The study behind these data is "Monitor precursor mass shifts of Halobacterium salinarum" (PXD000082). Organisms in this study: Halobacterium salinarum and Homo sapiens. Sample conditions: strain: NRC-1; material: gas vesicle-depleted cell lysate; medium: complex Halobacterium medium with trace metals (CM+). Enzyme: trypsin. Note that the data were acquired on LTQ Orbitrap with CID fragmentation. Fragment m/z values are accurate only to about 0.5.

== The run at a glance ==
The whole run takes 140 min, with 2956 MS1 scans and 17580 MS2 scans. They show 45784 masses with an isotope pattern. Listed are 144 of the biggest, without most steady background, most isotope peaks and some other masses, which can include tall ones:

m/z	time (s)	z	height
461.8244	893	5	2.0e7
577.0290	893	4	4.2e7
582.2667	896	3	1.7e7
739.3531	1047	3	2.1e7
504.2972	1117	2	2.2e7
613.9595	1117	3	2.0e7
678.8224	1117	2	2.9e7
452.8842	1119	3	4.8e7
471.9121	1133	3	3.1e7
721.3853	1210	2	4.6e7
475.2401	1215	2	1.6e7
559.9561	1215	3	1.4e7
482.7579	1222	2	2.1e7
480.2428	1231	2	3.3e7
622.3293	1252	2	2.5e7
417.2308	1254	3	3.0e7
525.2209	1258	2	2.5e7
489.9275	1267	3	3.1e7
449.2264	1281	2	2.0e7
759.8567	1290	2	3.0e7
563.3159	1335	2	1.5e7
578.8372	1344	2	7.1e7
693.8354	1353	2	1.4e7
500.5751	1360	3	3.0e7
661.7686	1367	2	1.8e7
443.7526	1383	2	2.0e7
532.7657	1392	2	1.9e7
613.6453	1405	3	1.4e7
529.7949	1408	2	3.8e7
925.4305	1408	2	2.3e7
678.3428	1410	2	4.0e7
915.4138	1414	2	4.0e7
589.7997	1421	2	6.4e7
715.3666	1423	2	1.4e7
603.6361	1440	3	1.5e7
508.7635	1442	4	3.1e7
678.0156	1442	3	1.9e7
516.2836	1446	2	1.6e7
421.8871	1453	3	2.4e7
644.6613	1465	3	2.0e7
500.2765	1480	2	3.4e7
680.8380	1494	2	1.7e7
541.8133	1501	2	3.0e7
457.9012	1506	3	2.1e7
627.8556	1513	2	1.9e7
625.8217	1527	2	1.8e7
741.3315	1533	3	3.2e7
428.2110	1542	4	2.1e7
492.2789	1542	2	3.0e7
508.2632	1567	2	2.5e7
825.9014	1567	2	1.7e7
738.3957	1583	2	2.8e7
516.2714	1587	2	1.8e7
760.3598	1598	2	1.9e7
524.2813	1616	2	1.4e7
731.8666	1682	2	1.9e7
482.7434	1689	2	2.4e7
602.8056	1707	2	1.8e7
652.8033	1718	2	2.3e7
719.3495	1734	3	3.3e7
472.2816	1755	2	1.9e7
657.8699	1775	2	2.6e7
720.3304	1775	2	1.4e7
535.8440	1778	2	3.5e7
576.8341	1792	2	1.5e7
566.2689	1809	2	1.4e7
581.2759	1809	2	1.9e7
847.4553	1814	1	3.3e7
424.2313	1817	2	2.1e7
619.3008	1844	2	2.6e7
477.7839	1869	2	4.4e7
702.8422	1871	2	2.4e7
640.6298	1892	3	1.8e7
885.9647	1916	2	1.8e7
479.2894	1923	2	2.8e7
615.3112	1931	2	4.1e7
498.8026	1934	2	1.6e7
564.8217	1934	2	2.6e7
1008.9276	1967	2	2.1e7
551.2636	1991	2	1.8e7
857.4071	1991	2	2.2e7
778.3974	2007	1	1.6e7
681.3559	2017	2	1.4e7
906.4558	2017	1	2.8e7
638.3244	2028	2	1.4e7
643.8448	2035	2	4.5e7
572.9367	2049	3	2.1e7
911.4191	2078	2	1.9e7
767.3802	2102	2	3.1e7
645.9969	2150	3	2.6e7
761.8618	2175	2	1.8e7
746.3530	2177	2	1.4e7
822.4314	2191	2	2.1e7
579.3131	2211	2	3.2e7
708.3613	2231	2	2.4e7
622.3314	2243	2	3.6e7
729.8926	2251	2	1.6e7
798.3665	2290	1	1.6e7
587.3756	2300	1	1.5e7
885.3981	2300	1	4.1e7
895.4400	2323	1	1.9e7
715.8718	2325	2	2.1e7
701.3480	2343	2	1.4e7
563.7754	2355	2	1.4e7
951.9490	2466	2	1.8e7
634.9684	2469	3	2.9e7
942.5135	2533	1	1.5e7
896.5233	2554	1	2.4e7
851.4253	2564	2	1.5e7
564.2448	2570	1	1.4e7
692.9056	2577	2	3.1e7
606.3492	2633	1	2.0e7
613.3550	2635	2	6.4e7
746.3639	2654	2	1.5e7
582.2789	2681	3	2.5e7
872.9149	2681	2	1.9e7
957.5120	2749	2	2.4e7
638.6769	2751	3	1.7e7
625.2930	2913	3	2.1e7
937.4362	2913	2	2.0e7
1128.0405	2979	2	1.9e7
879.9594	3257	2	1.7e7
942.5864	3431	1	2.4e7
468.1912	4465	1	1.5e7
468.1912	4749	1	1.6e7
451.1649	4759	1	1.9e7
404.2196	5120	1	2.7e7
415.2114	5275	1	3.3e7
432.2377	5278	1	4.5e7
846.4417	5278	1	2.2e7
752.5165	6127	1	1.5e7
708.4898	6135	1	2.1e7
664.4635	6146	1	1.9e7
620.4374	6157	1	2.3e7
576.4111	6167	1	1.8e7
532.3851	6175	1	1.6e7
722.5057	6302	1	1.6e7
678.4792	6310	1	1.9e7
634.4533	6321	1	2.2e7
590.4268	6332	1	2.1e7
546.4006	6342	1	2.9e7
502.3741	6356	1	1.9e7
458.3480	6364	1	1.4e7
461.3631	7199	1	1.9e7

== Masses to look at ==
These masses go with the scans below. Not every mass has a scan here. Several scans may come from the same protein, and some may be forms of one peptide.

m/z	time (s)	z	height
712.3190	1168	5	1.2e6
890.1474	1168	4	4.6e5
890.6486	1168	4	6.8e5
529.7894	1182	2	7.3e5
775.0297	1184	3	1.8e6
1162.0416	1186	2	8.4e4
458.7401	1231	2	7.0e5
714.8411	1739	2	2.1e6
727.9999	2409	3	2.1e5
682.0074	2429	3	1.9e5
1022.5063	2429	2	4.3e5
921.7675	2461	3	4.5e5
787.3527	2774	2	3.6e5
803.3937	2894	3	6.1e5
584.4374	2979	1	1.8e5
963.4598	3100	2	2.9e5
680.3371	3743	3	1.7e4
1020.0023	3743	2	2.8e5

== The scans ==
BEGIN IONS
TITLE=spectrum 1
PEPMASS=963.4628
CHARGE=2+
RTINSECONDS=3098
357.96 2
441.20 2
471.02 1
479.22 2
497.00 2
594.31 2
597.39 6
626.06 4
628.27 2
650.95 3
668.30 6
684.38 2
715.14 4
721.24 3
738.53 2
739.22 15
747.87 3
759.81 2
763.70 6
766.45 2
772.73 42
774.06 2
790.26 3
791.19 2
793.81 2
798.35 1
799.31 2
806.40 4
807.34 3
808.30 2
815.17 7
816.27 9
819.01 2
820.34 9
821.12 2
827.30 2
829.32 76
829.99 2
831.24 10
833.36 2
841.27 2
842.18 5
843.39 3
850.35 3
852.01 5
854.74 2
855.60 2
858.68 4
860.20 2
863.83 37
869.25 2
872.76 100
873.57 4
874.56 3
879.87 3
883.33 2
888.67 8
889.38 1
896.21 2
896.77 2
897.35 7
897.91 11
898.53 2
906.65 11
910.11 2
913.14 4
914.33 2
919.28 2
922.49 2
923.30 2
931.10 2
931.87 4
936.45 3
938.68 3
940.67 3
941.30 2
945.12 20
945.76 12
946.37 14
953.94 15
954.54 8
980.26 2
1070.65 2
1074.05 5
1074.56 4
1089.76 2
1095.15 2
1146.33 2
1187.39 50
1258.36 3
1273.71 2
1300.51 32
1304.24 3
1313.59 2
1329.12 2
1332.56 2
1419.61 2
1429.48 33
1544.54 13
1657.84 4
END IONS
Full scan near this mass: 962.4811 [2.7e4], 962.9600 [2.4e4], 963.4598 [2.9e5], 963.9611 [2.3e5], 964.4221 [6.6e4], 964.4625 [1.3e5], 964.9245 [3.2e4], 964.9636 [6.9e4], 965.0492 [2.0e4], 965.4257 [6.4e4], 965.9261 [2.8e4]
Putative IDs:
1. RPDLDAYDQILEDLSY (confidence 0.99)
Protein: Glutamate--tRNA ligase (gltX, Q9HQI1)
Peak identities: 479.22 -> y4-H2O | 626.06 -> y5 | 668.30 -> b6 | 721.24 -> y6-H2O | 739.22 -> y6 | 772.73 -> b13++ | 820.34 -> b14-H2O++ | 829.32 -> b14++ | 831.24 -> b7 | 863.83 -> b15-H2O++ | 872.76 -> b15++ | 946.37 -> b8 | 954.54 -> p-H2O++ | 980.26 -> y8 | 1187.39 -> b10 | 1258.36 -> y10 | 1300.51 -> b11 | 1429.48 -> b12 | 1544.54 -> b13 | 1657.84 -> b14

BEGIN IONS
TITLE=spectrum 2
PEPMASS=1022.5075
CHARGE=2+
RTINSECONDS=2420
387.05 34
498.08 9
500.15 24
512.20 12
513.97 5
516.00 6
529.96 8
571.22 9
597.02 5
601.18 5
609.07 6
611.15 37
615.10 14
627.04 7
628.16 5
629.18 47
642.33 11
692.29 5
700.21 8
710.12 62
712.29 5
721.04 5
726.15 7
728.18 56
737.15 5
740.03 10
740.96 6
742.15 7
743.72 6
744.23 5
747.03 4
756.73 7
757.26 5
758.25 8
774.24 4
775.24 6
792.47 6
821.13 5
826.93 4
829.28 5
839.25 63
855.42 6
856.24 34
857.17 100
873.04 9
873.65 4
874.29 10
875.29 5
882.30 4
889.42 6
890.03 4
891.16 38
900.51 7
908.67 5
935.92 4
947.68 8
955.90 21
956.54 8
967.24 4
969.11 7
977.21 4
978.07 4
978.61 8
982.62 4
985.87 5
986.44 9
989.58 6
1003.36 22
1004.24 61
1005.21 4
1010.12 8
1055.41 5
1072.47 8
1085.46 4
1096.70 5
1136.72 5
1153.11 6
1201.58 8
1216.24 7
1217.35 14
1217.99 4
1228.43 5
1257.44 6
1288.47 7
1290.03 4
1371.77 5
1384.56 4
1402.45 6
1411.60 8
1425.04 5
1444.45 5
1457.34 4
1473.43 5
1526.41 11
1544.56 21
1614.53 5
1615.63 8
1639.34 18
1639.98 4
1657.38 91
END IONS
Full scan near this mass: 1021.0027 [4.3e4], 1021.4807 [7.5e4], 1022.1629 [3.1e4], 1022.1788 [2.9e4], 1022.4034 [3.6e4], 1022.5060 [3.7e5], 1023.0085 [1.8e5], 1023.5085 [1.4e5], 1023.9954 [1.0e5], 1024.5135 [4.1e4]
Putative IDs:
1. ETLEAEGLETDLTAAIPDR (confidence 0.85)
Protein: Iron-sulfur cluster carrier protein (mrp, Q9HQJ7)
Peak identities: 387.05 -> y3 | 500.15 -> y4 | 571.22 -> y5 | 642.33 -> y6 | 712.29 -> b7-H2O | 726.15 -> y7-NH3 | 839.25 -> y8-NH3 | 856.24 -> y8 | 1072.47 -> y10 | 1201.58 -> y11 | 1384.56 -> b13-H2O | 1402.45 -> b13 | 1473.43 -> b14 | 1526.41 -> b15-H2O | 1544.56 -> b15 | 1657.38 -> b16

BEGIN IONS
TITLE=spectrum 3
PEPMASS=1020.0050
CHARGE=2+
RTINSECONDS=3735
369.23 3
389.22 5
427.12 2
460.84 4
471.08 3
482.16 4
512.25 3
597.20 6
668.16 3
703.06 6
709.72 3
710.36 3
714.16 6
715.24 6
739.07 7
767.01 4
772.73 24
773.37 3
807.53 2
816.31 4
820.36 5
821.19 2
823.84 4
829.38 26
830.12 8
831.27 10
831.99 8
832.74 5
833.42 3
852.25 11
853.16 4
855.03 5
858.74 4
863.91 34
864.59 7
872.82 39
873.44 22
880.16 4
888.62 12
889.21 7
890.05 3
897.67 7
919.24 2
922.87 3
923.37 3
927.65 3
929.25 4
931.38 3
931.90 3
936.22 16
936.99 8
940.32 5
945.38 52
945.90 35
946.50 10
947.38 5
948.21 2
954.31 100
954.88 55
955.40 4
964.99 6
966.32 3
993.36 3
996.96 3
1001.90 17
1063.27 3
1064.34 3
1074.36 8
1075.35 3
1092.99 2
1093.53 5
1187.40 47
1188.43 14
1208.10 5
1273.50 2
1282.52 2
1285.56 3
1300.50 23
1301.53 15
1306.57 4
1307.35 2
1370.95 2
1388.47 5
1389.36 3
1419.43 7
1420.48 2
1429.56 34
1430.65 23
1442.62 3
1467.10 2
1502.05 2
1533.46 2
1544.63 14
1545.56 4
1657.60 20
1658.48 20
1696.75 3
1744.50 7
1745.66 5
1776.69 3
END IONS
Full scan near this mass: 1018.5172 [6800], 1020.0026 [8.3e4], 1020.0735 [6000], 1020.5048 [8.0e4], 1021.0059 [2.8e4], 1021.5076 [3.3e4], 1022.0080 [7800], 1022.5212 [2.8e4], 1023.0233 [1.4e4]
Against scan 1, this peptide measures about 113.08 Da heavier. The peaks in common include that scan's b10, b11, b12, b13, b13++, b14, b14++ and b15++. Moved by the same mass: scan 1's y6 to 852.25 (y7 here), y8 to 1093.53 (y9 here).
Putative IDs:
1. RPDLDAYDQILEDLSYL (confidence 0.99)
Protein: Glutamate--tRNA ligase (gltX, Q9HQI1)
Peak identities: 482.16 -> b4 | 597.20 -> b5 | 668.16 -> b6 | 772.73 -> b13++ | 829.38 -> b14++ | 831.27 -> b7 | 852.25 -> y7 | 853.16 -> y7 iso1 | 863.91 -> b15-H2O++ | 872.82 -> b15++ | 929.25 -> b8-NH3 | 945.38 -> b16-H2O++ | 954.31 -> b16++ | 1074.36 -> b9 | 1093.53 -> y9 | 1187.40 -> b10 | 1188.43 -> b10 iso1 | 1282.52 -> b11-H2O | 1300.50 -> b11 | 1301.53 -> b11 iso1 | 1429.56 -> b12 | 1430.65 -> b12 iso1 | 1442.62 -> y12 | 1544.63 -> b13 | 1545.56 -> b13 iso1 | 1657.60 -> b14 | 1658.48 -> b14 iso1

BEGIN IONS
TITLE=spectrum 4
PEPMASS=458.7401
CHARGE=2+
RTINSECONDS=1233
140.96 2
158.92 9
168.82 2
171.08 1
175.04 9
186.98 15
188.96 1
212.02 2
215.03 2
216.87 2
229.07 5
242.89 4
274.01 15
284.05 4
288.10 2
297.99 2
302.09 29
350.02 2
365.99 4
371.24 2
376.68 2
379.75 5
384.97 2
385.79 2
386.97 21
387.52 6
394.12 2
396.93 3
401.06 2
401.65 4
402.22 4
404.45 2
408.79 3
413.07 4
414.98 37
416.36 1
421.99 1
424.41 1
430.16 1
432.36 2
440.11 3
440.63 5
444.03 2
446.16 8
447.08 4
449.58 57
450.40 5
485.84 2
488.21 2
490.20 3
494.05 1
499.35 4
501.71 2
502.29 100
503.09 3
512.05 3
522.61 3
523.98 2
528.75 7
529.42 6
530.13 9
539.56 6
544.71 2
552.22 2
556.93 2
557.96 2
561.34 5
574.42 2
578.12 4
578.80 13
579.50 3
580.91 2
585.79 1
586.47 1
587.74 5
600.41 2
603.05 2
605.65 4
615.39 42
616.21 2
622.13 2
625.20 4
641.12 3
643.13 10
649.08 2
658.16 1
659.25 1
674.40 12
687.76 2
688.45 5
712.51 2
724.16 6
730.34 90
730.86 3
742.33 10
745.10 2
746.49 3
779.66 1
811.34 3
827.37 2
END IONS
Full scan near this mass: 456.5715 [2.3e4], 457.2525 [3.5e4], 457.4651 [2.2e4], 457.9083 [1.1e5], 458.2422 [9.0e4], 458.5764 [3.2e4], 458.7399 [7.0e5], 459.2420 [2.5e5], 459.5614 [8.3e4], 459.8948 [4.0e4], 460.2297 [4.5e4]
Putative IDs:
1. DADIDIVR (confidence 0.99)
Protein: Glutamate--tRNA ligase (gltX, Q9HQI1)
Peak identities: 158.92 -> a2 | 175.04 -> y1 | 186.98 -> b2 | 274.01 -> a3 or y2 | 284.05 -> b3-H2O | 302.09 -> b3 | 386.97 -> y3 | 414.98 -> b4 | 449.58 -> p-H2O++ | 502.29 -> y4 | 512.05 -> b5-H2O | 530.13 -> b5 | 615.39 -> y5 | 616.21 -> y5 iso1 | 625.20 -> b6-H2O | 643.13 -> b6 | 730.34 -> y6 | 742.33 -> b7

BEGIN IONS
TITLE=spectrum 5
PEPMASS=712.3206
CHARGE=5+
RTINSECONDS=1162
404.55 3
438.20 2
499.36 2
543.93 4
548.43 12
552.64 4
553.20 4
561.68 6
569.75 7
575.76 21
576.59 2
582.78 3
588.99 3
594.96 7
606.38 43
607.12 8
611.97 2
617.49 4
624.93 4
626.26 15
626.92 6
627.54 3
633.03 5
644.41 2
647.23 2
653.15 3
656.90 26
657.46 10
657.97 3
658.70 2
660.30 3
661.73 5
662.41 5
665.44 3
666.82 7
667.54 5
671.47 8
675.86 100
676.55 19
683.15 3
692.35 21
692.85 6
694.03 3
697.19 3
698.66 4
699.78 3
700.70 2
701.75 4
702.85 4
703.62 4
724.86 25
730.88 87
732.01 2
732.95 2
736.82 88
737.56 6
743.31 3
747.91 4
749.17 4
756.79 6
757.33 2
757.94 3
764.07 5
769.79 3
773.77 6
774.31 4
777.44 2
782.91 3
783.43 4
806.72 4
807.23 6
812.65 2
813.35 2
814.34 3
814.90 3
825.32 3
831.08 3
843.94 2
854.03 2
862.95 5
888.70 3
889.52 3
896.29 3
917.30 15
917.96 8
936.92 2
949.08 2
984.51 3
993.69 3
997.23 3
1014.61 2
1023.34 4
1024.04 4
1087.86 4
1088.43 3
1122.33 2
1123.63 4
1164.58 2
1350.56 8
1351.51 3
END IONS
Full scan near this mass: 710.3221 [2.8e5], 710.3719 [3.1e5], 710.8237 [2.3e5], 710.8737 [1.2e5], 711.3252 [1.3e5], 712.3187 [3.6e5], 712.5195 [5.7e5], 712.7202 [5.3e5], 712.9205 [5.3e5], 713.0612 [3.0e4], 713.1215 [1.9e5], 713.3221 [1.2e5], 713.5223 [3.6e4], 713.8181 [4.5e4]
Putative IDs:
1. GEGPEESHEAVEVPVDDGPDEATPQVHPEHPDR (confidence 0.90)
Protein: Glutamate--tRNA ligase (gltX, Q9HQI1)
Peak identities: 606.38 -> y10++ | 626.26 -> b12++ | 656.90 -> y11++ | 671.47 -> y18+++ | 675.86 -> b13++ | 692.35 -> y12++ | 730.88 -> y20-H2O+++ | 736.82 -> y20+++ | 917.30 -> b18++ | 1122.33 -> b11 | 1350.56 -> b13 | 1351.51 -> b13 iso1

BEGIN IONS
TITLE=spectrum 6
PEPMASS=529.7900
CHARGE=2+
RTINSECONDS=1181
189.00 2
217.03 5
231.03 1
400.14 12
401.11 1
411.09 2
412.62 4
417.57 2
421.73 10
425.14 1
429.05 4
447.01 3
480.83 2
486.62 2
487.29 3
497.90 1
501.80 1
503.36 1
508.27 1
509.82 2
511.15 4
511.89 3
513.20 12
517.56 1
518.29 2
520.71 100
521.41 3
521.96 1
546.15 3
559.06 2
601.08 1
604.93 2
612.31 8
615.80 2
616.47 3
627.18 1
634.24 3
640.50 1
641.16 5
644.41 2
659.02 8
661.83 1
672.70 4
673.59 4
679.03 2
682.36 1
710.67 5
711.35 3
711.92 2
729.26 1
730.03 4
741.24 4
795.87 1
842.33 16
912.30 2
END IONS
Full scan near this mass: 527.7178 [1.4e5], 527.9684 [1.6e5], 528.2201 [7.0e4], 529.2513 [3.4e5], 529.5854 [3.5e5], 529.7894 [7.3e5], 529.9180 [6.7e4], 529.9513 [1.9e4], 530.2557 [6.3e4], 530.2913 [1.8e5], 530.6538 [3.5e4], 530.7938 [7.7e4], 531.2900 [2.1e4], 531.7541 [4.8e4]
Putative IDs:
1. SETEVLPGVK (confidence 0.95)
Protein: Iron-sulfur cluster carrier protein (mrp, Q9HQJ7)
Peak identities: 189.00 -> a2 | 217.03 -> b2 | 400.14 -> y4 | 401.11 -> y4 iso1 | 412.62 -> y8-H2O++ | 421.73 -> y8++ | 429.05 -> b4-H2O | 447.01 -> b4 | 513.20 -> y5 | 520.71 -> p-H2O++ | 546.15 -> b5 | 612.31 -> y6 | 641.16 -> b6-H2O | 741.24 -> y7 | 842.33 -> y8 | 912.30 -> b9

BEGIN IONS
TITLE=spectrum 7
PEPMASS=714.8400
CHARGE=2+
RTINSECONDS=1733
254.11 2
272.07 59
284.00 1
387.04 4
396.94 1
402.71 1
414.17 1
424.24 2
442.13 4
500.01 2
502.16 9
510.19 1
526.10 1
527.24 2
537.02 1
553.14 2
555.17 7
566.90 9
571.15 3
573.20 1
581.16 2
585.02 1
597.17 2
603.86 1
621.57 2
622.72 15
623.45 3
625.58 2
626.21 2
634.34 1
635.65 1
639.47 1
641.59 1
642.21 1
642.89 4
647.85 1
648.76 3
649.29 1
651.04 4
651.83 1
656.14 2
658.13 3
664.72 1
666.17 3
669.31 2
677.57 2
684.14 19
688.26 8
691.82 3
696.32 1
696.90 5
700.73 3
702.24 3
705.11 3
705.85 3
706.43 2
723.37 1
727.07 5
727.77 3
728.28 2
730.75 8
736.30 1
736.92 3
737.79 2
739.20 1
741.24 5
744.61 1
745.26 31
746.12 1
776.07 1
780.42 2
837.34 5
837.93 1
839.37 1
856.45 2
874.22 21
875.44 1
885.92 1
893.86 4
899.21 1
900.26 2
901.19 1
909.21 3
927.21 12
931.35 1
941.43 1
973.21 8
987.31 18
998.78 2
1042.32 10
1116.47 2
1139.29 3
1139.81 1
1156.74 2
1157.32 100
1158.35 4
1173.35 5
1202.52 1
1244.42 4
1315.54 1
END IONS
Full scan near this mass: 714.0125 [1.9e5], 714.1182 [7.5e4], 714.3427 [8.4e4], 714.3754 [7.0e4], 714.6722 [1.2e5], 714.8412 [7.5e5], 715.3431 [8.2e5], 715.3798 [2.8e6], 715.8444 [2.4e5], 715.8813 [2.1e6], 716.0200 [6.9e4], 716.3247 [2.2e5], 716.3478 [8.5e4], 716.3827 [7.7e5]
Putative IDs:
1. IAAGELEGWDDPR (confidence 0.99)
Protein: Glutamate--tRNA ligase (gltX, Q9HQI1)
Peak identities: 272.07 -> y2 | 387.04 -> y3 | 442.13 -> b5 | 502.16 -> y4 | 527.24 -> a6 | 555.17 -> b6 | 622.72 -> y11++ | 658.13 -> y12++ | 666.17 -> b7-H2O | 684.14 -> b7 | 688.26 -> y5 | 705.85 -> p-H2O++ | 741.24 -> b8 | 745.26 -> y6 | 746.12 -> y6 iso1 | 874.22 -> y7 | 909.21 -> b9-H2O | 927.21 -> b9 | 987.31 -> y8 | 1042.32 -> b10 | 1116.47 -> y9 | 1139.29 -> b11-H2O | 1157.32 -> b11 | 1158.35 -> b11 iso1 | 1173.35 -> y10 | 1244.42 -> y11

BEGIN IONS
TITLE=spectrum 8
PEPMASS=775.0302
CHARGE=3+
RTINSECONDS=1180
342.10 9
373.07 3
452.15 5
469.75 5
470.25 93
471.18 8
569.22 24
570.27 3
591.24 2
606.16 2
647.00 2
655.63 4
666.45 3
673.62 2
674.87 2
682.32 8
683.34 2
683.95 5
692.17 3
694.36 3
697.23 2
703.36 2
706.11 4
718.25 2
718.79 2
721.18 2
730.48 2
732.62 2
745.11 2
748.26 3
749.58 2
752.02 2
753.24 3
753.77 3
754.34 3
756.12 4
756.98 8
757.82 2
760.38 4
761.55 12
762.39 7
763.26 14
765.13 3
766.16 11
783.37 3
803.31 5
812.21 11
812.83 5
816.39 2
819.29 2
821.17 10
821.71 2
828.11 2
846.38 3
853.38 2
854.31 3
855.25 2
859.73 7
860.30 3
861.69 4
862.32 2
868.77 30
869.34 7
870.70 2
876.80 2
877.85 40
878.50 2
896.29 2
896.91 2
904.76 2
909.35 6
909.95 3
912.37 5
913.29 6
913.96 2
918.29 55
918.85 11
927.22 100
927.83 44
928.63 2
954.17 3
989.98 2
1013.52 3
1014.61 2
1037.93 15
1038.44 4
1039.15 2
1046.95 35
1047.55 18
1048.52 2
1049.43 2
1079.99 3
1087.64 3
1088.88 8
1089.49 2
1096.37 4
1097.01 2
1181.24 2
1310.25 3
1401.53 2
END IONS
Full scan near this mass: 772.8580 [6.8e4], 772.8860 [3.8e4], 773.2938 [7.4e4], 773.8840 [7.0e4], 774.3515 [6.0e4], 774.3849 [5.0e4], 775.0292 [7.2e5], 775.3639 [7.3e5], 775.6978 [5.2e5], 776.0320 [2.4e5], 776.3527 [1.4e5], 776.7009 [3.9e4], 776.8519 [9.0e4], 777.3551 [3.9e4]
Putative IDs:
1. MVDADDHPQATETETIVPPEK (confidence 0.99)
Protein: Iron-sulfur cluster carrier protein (mrp, Q9HQJ7)
Peak identities: 342.10 -> y6++ | 373.07 -> y3 | 452.15 -> y4-H2O | 470.25 -> y4 | 471.18 -> y4 iso1 | 569.22 -> y5 | 570.27 -> y5 iso1 | 591.24 -> b11++ | 682.32 -> y6 | 683.34 -> y6 iso1 | 761.55 -> y14-H2O++ or b14-H2O++ | 766.16 -> b7-H2O | 783.37 -> y7 | 812.21 -> b15-H2O++ | 821.17 -> b15++ | 868.77 -> b16-H2O++ | 877.85 -> b16++ | 912.37 -> y8 | 918.29 -> b17-H2O++ | 927.22 -> b17++ | 1013.52 -> y9 | 1014.61 -> y9 iso1 | 1037.93 -> y19-H2O++ | 1046.95 -> y19++ | 1088.88 -> b20++

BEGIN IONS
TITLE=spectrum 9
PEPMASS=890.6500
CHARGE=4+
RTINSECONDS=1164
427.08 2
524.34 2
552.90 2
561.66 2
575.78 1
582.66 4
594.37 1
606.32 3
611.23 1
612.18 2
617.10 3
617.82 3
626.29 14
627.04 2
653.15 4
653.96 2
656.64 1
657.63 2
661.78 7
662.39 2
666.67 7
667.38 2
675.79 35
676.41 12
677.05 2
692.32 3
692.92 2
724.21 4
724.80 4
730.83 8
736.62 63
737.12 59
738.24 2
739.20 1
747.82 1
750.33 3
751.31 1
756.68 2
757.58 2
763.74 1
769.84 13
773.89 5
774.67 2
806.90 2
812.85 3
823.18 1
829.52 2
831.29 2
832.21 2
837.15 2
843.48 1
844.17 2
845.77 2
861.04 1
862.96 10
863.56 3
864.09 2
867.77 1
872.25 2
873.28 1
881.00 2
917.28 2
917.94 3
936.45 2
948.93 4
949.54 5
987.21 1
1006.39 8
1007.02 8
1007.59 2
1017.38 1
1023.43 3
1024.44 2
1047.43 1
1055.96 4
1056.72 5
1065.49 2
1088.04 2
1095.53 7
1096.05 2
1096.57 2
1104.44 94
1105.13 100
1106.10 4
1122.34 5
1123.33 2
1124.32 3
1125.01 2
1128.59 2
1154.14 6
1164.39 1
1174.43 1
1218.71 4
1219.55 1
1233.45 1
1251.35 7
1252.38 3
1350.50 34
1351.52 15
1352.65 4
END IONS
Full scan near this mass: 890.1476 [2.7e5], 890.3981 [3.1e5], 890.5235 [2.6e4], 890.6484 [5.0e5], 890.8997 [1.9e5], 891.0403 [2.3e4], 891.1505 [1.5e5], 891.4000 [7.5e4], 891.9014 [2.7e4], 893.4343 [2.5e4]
Putative IDs:
1. GEGPEESHEAVEVPVDDGPDEATPQVHPEHPDR with an M+2 precursor (confidence 0.99)
Protein: Glutamate--tRNA ligase (gltX, Q9HQI1)
Peak identities: 561.66 -> b11++ | 626.29 -> b12++ | 653.15 -> y5 | 653.96 -> y5 iso1 | 675.79 -> b13++ | 730.83 -> y20-H2O+++ | 736.62 -> y20+++ | 750.33 -> y6 | 751.31 -> y6 iso1 | 769.84 -> y21+++ | 773.89 -> b15++ | 862.96 -> y15++ | 917.28 -> b18++ | 948.93 -> y17++ | 1006.39 -> y18++ | 1055.96 -> y19++ | 1104.44 -> y20++ | 1122.34 -> b11 | 1123.33 -> b11 iso1 | 1154.14 -> y21++ | 1218.71 -> y22++ | 1251.35 -> b12 | 1252.38 -> b12 iso1 | 1350.50 -> b13 | 1351.52 -> b13 iso1

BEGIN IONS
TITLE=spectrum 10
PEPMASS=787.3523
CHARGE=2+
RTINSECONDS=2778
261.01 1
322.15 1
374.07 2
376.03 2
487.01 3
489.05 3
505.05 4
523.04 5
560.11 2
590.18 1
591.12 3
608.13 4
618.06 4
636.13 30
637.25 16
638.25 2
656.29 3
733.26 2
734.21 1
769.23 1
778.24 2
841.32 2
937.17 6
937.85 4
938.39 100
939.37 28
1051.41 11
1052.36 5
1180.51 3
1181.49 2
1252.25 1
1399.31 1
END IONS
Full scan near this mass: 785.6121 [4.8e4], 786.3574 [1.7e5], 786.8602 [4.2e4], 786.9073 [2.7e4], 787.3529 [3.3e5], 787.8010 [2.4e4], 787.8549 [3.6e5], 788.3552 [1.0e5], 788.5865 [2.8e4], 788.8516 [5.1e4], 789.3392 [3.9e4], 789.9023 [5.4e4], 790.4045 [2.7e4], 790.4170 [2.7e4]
Putative IDs:
1. FDMELPGFGEEFR (confidence 0.99)
Protein: Molybdenum cofactor biosynthesis protein (moaB, Q9HP37)
Peak identities: 322.15 -> y2 | 376.03 -> b3-H2O | 505.05 -> b4-H2O | 523.04 -> b4 | 608.13 -> a5 | 618.06 -> b5-H2O | 636.13 -> b5 | 637.25 -> y5 | 638.25 -> y5 iso1 | 656.29 -> y11++ | 733.26 -> b6 | 734.21 -> b6 iso1 | 778.24 -> p-H2O++ | 841.32 -> y7 | 938.39 -> y8 | 939.37 -> y8 iso1 | 1051.41 -> y9 | 1052.36 -> y9 iso1 | 1180.51 -> y10 | 1181.49 -> y10 iso1

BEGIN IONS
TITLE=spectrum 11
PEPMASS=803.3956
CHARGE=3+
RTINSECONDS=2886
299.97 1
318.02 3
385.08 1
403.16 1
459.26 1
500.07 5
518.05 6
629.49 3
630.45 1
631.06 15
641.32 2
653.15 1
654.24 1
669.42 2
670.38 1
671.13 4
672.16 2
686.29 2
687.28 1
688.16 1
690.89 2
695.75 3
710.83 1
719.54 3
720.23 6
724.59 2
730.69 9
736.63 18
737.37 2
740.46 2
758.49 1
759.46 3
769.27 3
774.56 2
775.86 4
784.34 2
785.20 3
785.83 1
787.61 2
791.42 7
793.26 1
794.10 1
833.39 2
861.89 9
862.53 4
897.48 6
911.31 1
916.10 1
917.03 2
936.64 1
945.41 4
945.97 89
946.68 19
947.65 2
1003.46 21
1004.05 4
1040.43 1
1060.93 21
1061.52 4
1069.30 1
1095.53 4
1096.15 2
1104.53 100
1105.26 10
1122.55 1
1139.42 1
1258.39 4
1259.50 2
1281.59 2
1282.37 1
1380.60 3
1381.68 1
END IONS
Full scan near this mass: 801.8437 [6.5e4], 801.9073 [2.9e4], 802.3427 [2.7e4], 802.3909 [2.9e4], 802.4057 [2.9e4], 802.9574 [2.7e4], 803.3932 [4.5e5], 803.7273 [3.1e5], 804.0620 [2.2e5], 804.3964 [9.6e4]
Putative IDs:
1. SLSDDPAGDAVVAAVEAAGHEVATR (confidence 0.99)
Protein: Molybdenum cofactor biosynthesis protein (moaB, Q9HP37)
Peak identities: 631.06 -> y20+++ | 686.29 -> b7 | 730.69 -> y23-H2O+++ | 736.63 -> y23+++ | 769.27 -> y7 | 774.56 -> y24+++ | 785.20 -> b17++ | 861.89 -> y18++ | 897.48 -> y19++ | 945.97 -> y20++ | 1003.46 -> y21++ | 1060.93 -> y22++ | 1095.53 -> y23-H2O++ | 1104.53 -> y23++ | 1380.60 -> y14 | 1381.68 -> y14 iso1

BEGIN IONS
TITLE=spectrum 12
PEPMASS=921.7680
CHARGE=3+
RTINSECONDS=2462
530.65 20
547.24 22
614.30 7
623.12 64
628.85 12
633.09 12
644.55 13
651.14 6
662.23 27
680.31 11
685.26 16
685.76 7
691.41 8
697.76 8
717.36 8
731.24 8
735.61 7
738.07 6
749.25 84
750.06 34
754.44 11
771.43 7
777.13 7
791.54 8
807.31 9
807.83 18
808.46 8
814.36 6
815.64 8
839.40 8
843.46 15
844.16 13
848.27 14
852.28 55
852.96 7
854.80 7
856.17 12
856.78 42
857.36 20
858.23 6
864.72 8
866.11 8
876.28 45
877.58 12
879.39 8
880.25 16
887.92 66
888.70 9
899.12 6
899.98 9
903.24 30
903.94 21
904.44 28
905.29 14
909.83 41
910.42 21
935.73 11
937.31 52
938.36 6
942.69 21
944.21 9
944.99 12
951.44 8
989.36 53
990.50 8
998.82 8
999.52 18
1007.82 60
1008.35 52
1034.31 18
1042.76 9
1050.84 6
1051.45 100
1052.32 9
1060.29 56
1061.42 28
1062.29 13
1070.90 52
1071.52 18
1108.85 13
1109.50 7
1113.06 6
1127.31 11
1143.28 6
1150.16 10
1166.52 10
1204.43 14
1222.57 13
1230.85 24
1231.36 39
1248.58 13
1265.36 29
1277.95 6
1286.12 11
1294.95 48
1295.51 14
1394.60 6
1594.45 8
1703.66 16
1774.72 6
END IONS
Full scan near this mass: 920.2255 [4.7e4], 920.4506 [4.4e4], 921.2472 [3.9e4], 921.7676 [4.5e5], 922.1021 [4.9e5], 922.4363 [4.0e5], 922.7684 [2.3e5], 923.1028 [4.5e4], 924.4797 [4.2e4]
Putative IDs:
1. AHGDEIPGVIAPVIEDVNGMSDDEQR (confidence 0.99)
Protein: Glutamate--tRNA ligase (gltX, Q9HQI1)
Peak identities: 530.65 -> b11++ | 547.24 -> y4 | 623.12 -> b6 | 628.85 -> b13++ | 662.23 -> y5 | 685.26 -> b14++ | 697.76 -> y12++ | 731.24 -> y6-H2O | 749.25 -> y6 | 754.44 -> y13++ | 777.13 -> b8 | 807.83 -> b16++ | 843.46 -> y15-H2O++ | 852.28 -> y15++ | 856.78 -> b17++ | 876.28 -> b9 | 880.25 -> y7 | 887.92 -> y16++ | 937.31 -> y8 | 938.36 -> y8 iso1 | 942.69 -> b19++ | 944.21 -> y17++ | 989.36 -> b10 | 990.50 -> b10 iso1 | 1007.82 -> b20++ | 1034.31 -> y9-NH3 | 1051.45 -> y9 or b21++ | 1060.29 -> b11 | 1061.42 -> b11 iso1 | 1070.90 -> y20++ | 1108.85 -> b22++ | 1127.31 -> y21++ | 1150.16 -> y10 | 1166.52 -> b23++ | 1231.36 -> b24++ | 1265.36 -> y11 | 1277.95 -> y24++ | 1286.12 -> b25-H2O++ | 1294.95 -> b25++ | 1394.60 -> y12 | 1703.66 -> y15 | 1774.72 -> y16

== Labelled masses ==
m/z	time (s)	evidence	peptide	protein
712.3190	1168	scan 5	GEGPEESHEAVEVPVDDGPDEATPQVHPEHPDR	gltX
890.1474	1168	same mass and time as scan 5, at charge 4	GEGPEESHEAVEVPVDDGPDEATPQVHPEHPDR	gltX
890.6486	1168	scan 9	GEGPEESHEAVEVPVDDGPDEATPQVHPEHPDR with an M+2 precursor	gltX
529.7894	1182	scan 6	SETEVLPGVK	mrp
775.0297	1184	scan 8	MVDADDHPQATETETIVPPEK	mrp
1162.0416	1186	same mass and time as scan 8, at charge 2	MVDADDHPQATETETIVPPEK	mrp
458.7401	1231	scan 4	DADIDIVR	gltX
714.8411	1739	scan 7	IAAGELEGWDDPR	gltX
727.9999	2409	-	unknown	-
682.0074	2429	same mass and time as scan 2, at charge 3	ETLEAEGLETDLTAAIPDR	mrp
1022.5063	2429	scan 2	ETLEAEGLETDLTAAIPDR	mrp
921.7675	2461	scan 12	AHGDEIPGVIAPVIEDVNGMSDDEQR	gltX
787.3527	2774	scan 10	FDMELPGFGEEFR	moaB
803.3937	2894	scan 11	SLSDDPAGDAVVAAVEAAGHEVATR	moaB
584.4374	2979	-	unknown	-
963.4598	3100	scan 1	RPDLDAYDQILEDLSY	gltX
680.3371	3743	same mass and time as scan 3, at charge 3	RPDLDAYDQILEDLSYL	gltX
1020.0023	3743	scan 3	RPDLDAYDQILEDLSYL	gltX

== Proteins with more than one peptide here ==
- Scans 1, 3, 4, 5, 7, 9 and 12: 6 peptides of Glutamate--tRNA ligase (gltX, Q9HQI1). These scans cover residues 46-71, 155-171, 357-369, 433-465 and 509-516 of its 586 residues.
- Scans 2, 6 and 8: 3 peptides of Iron-sulfur cluster carrier protein (mrp, Q9HQJ7). These scans cover residues 61-89 and 136-156 of its 343 residues.
- Scans 10 and 11: 2 peptides of Molybdenum cofactor biosynthesis protein (moaB, Q9HP37). These scans cover residues 60-84 and 132-144 of its 205 residues.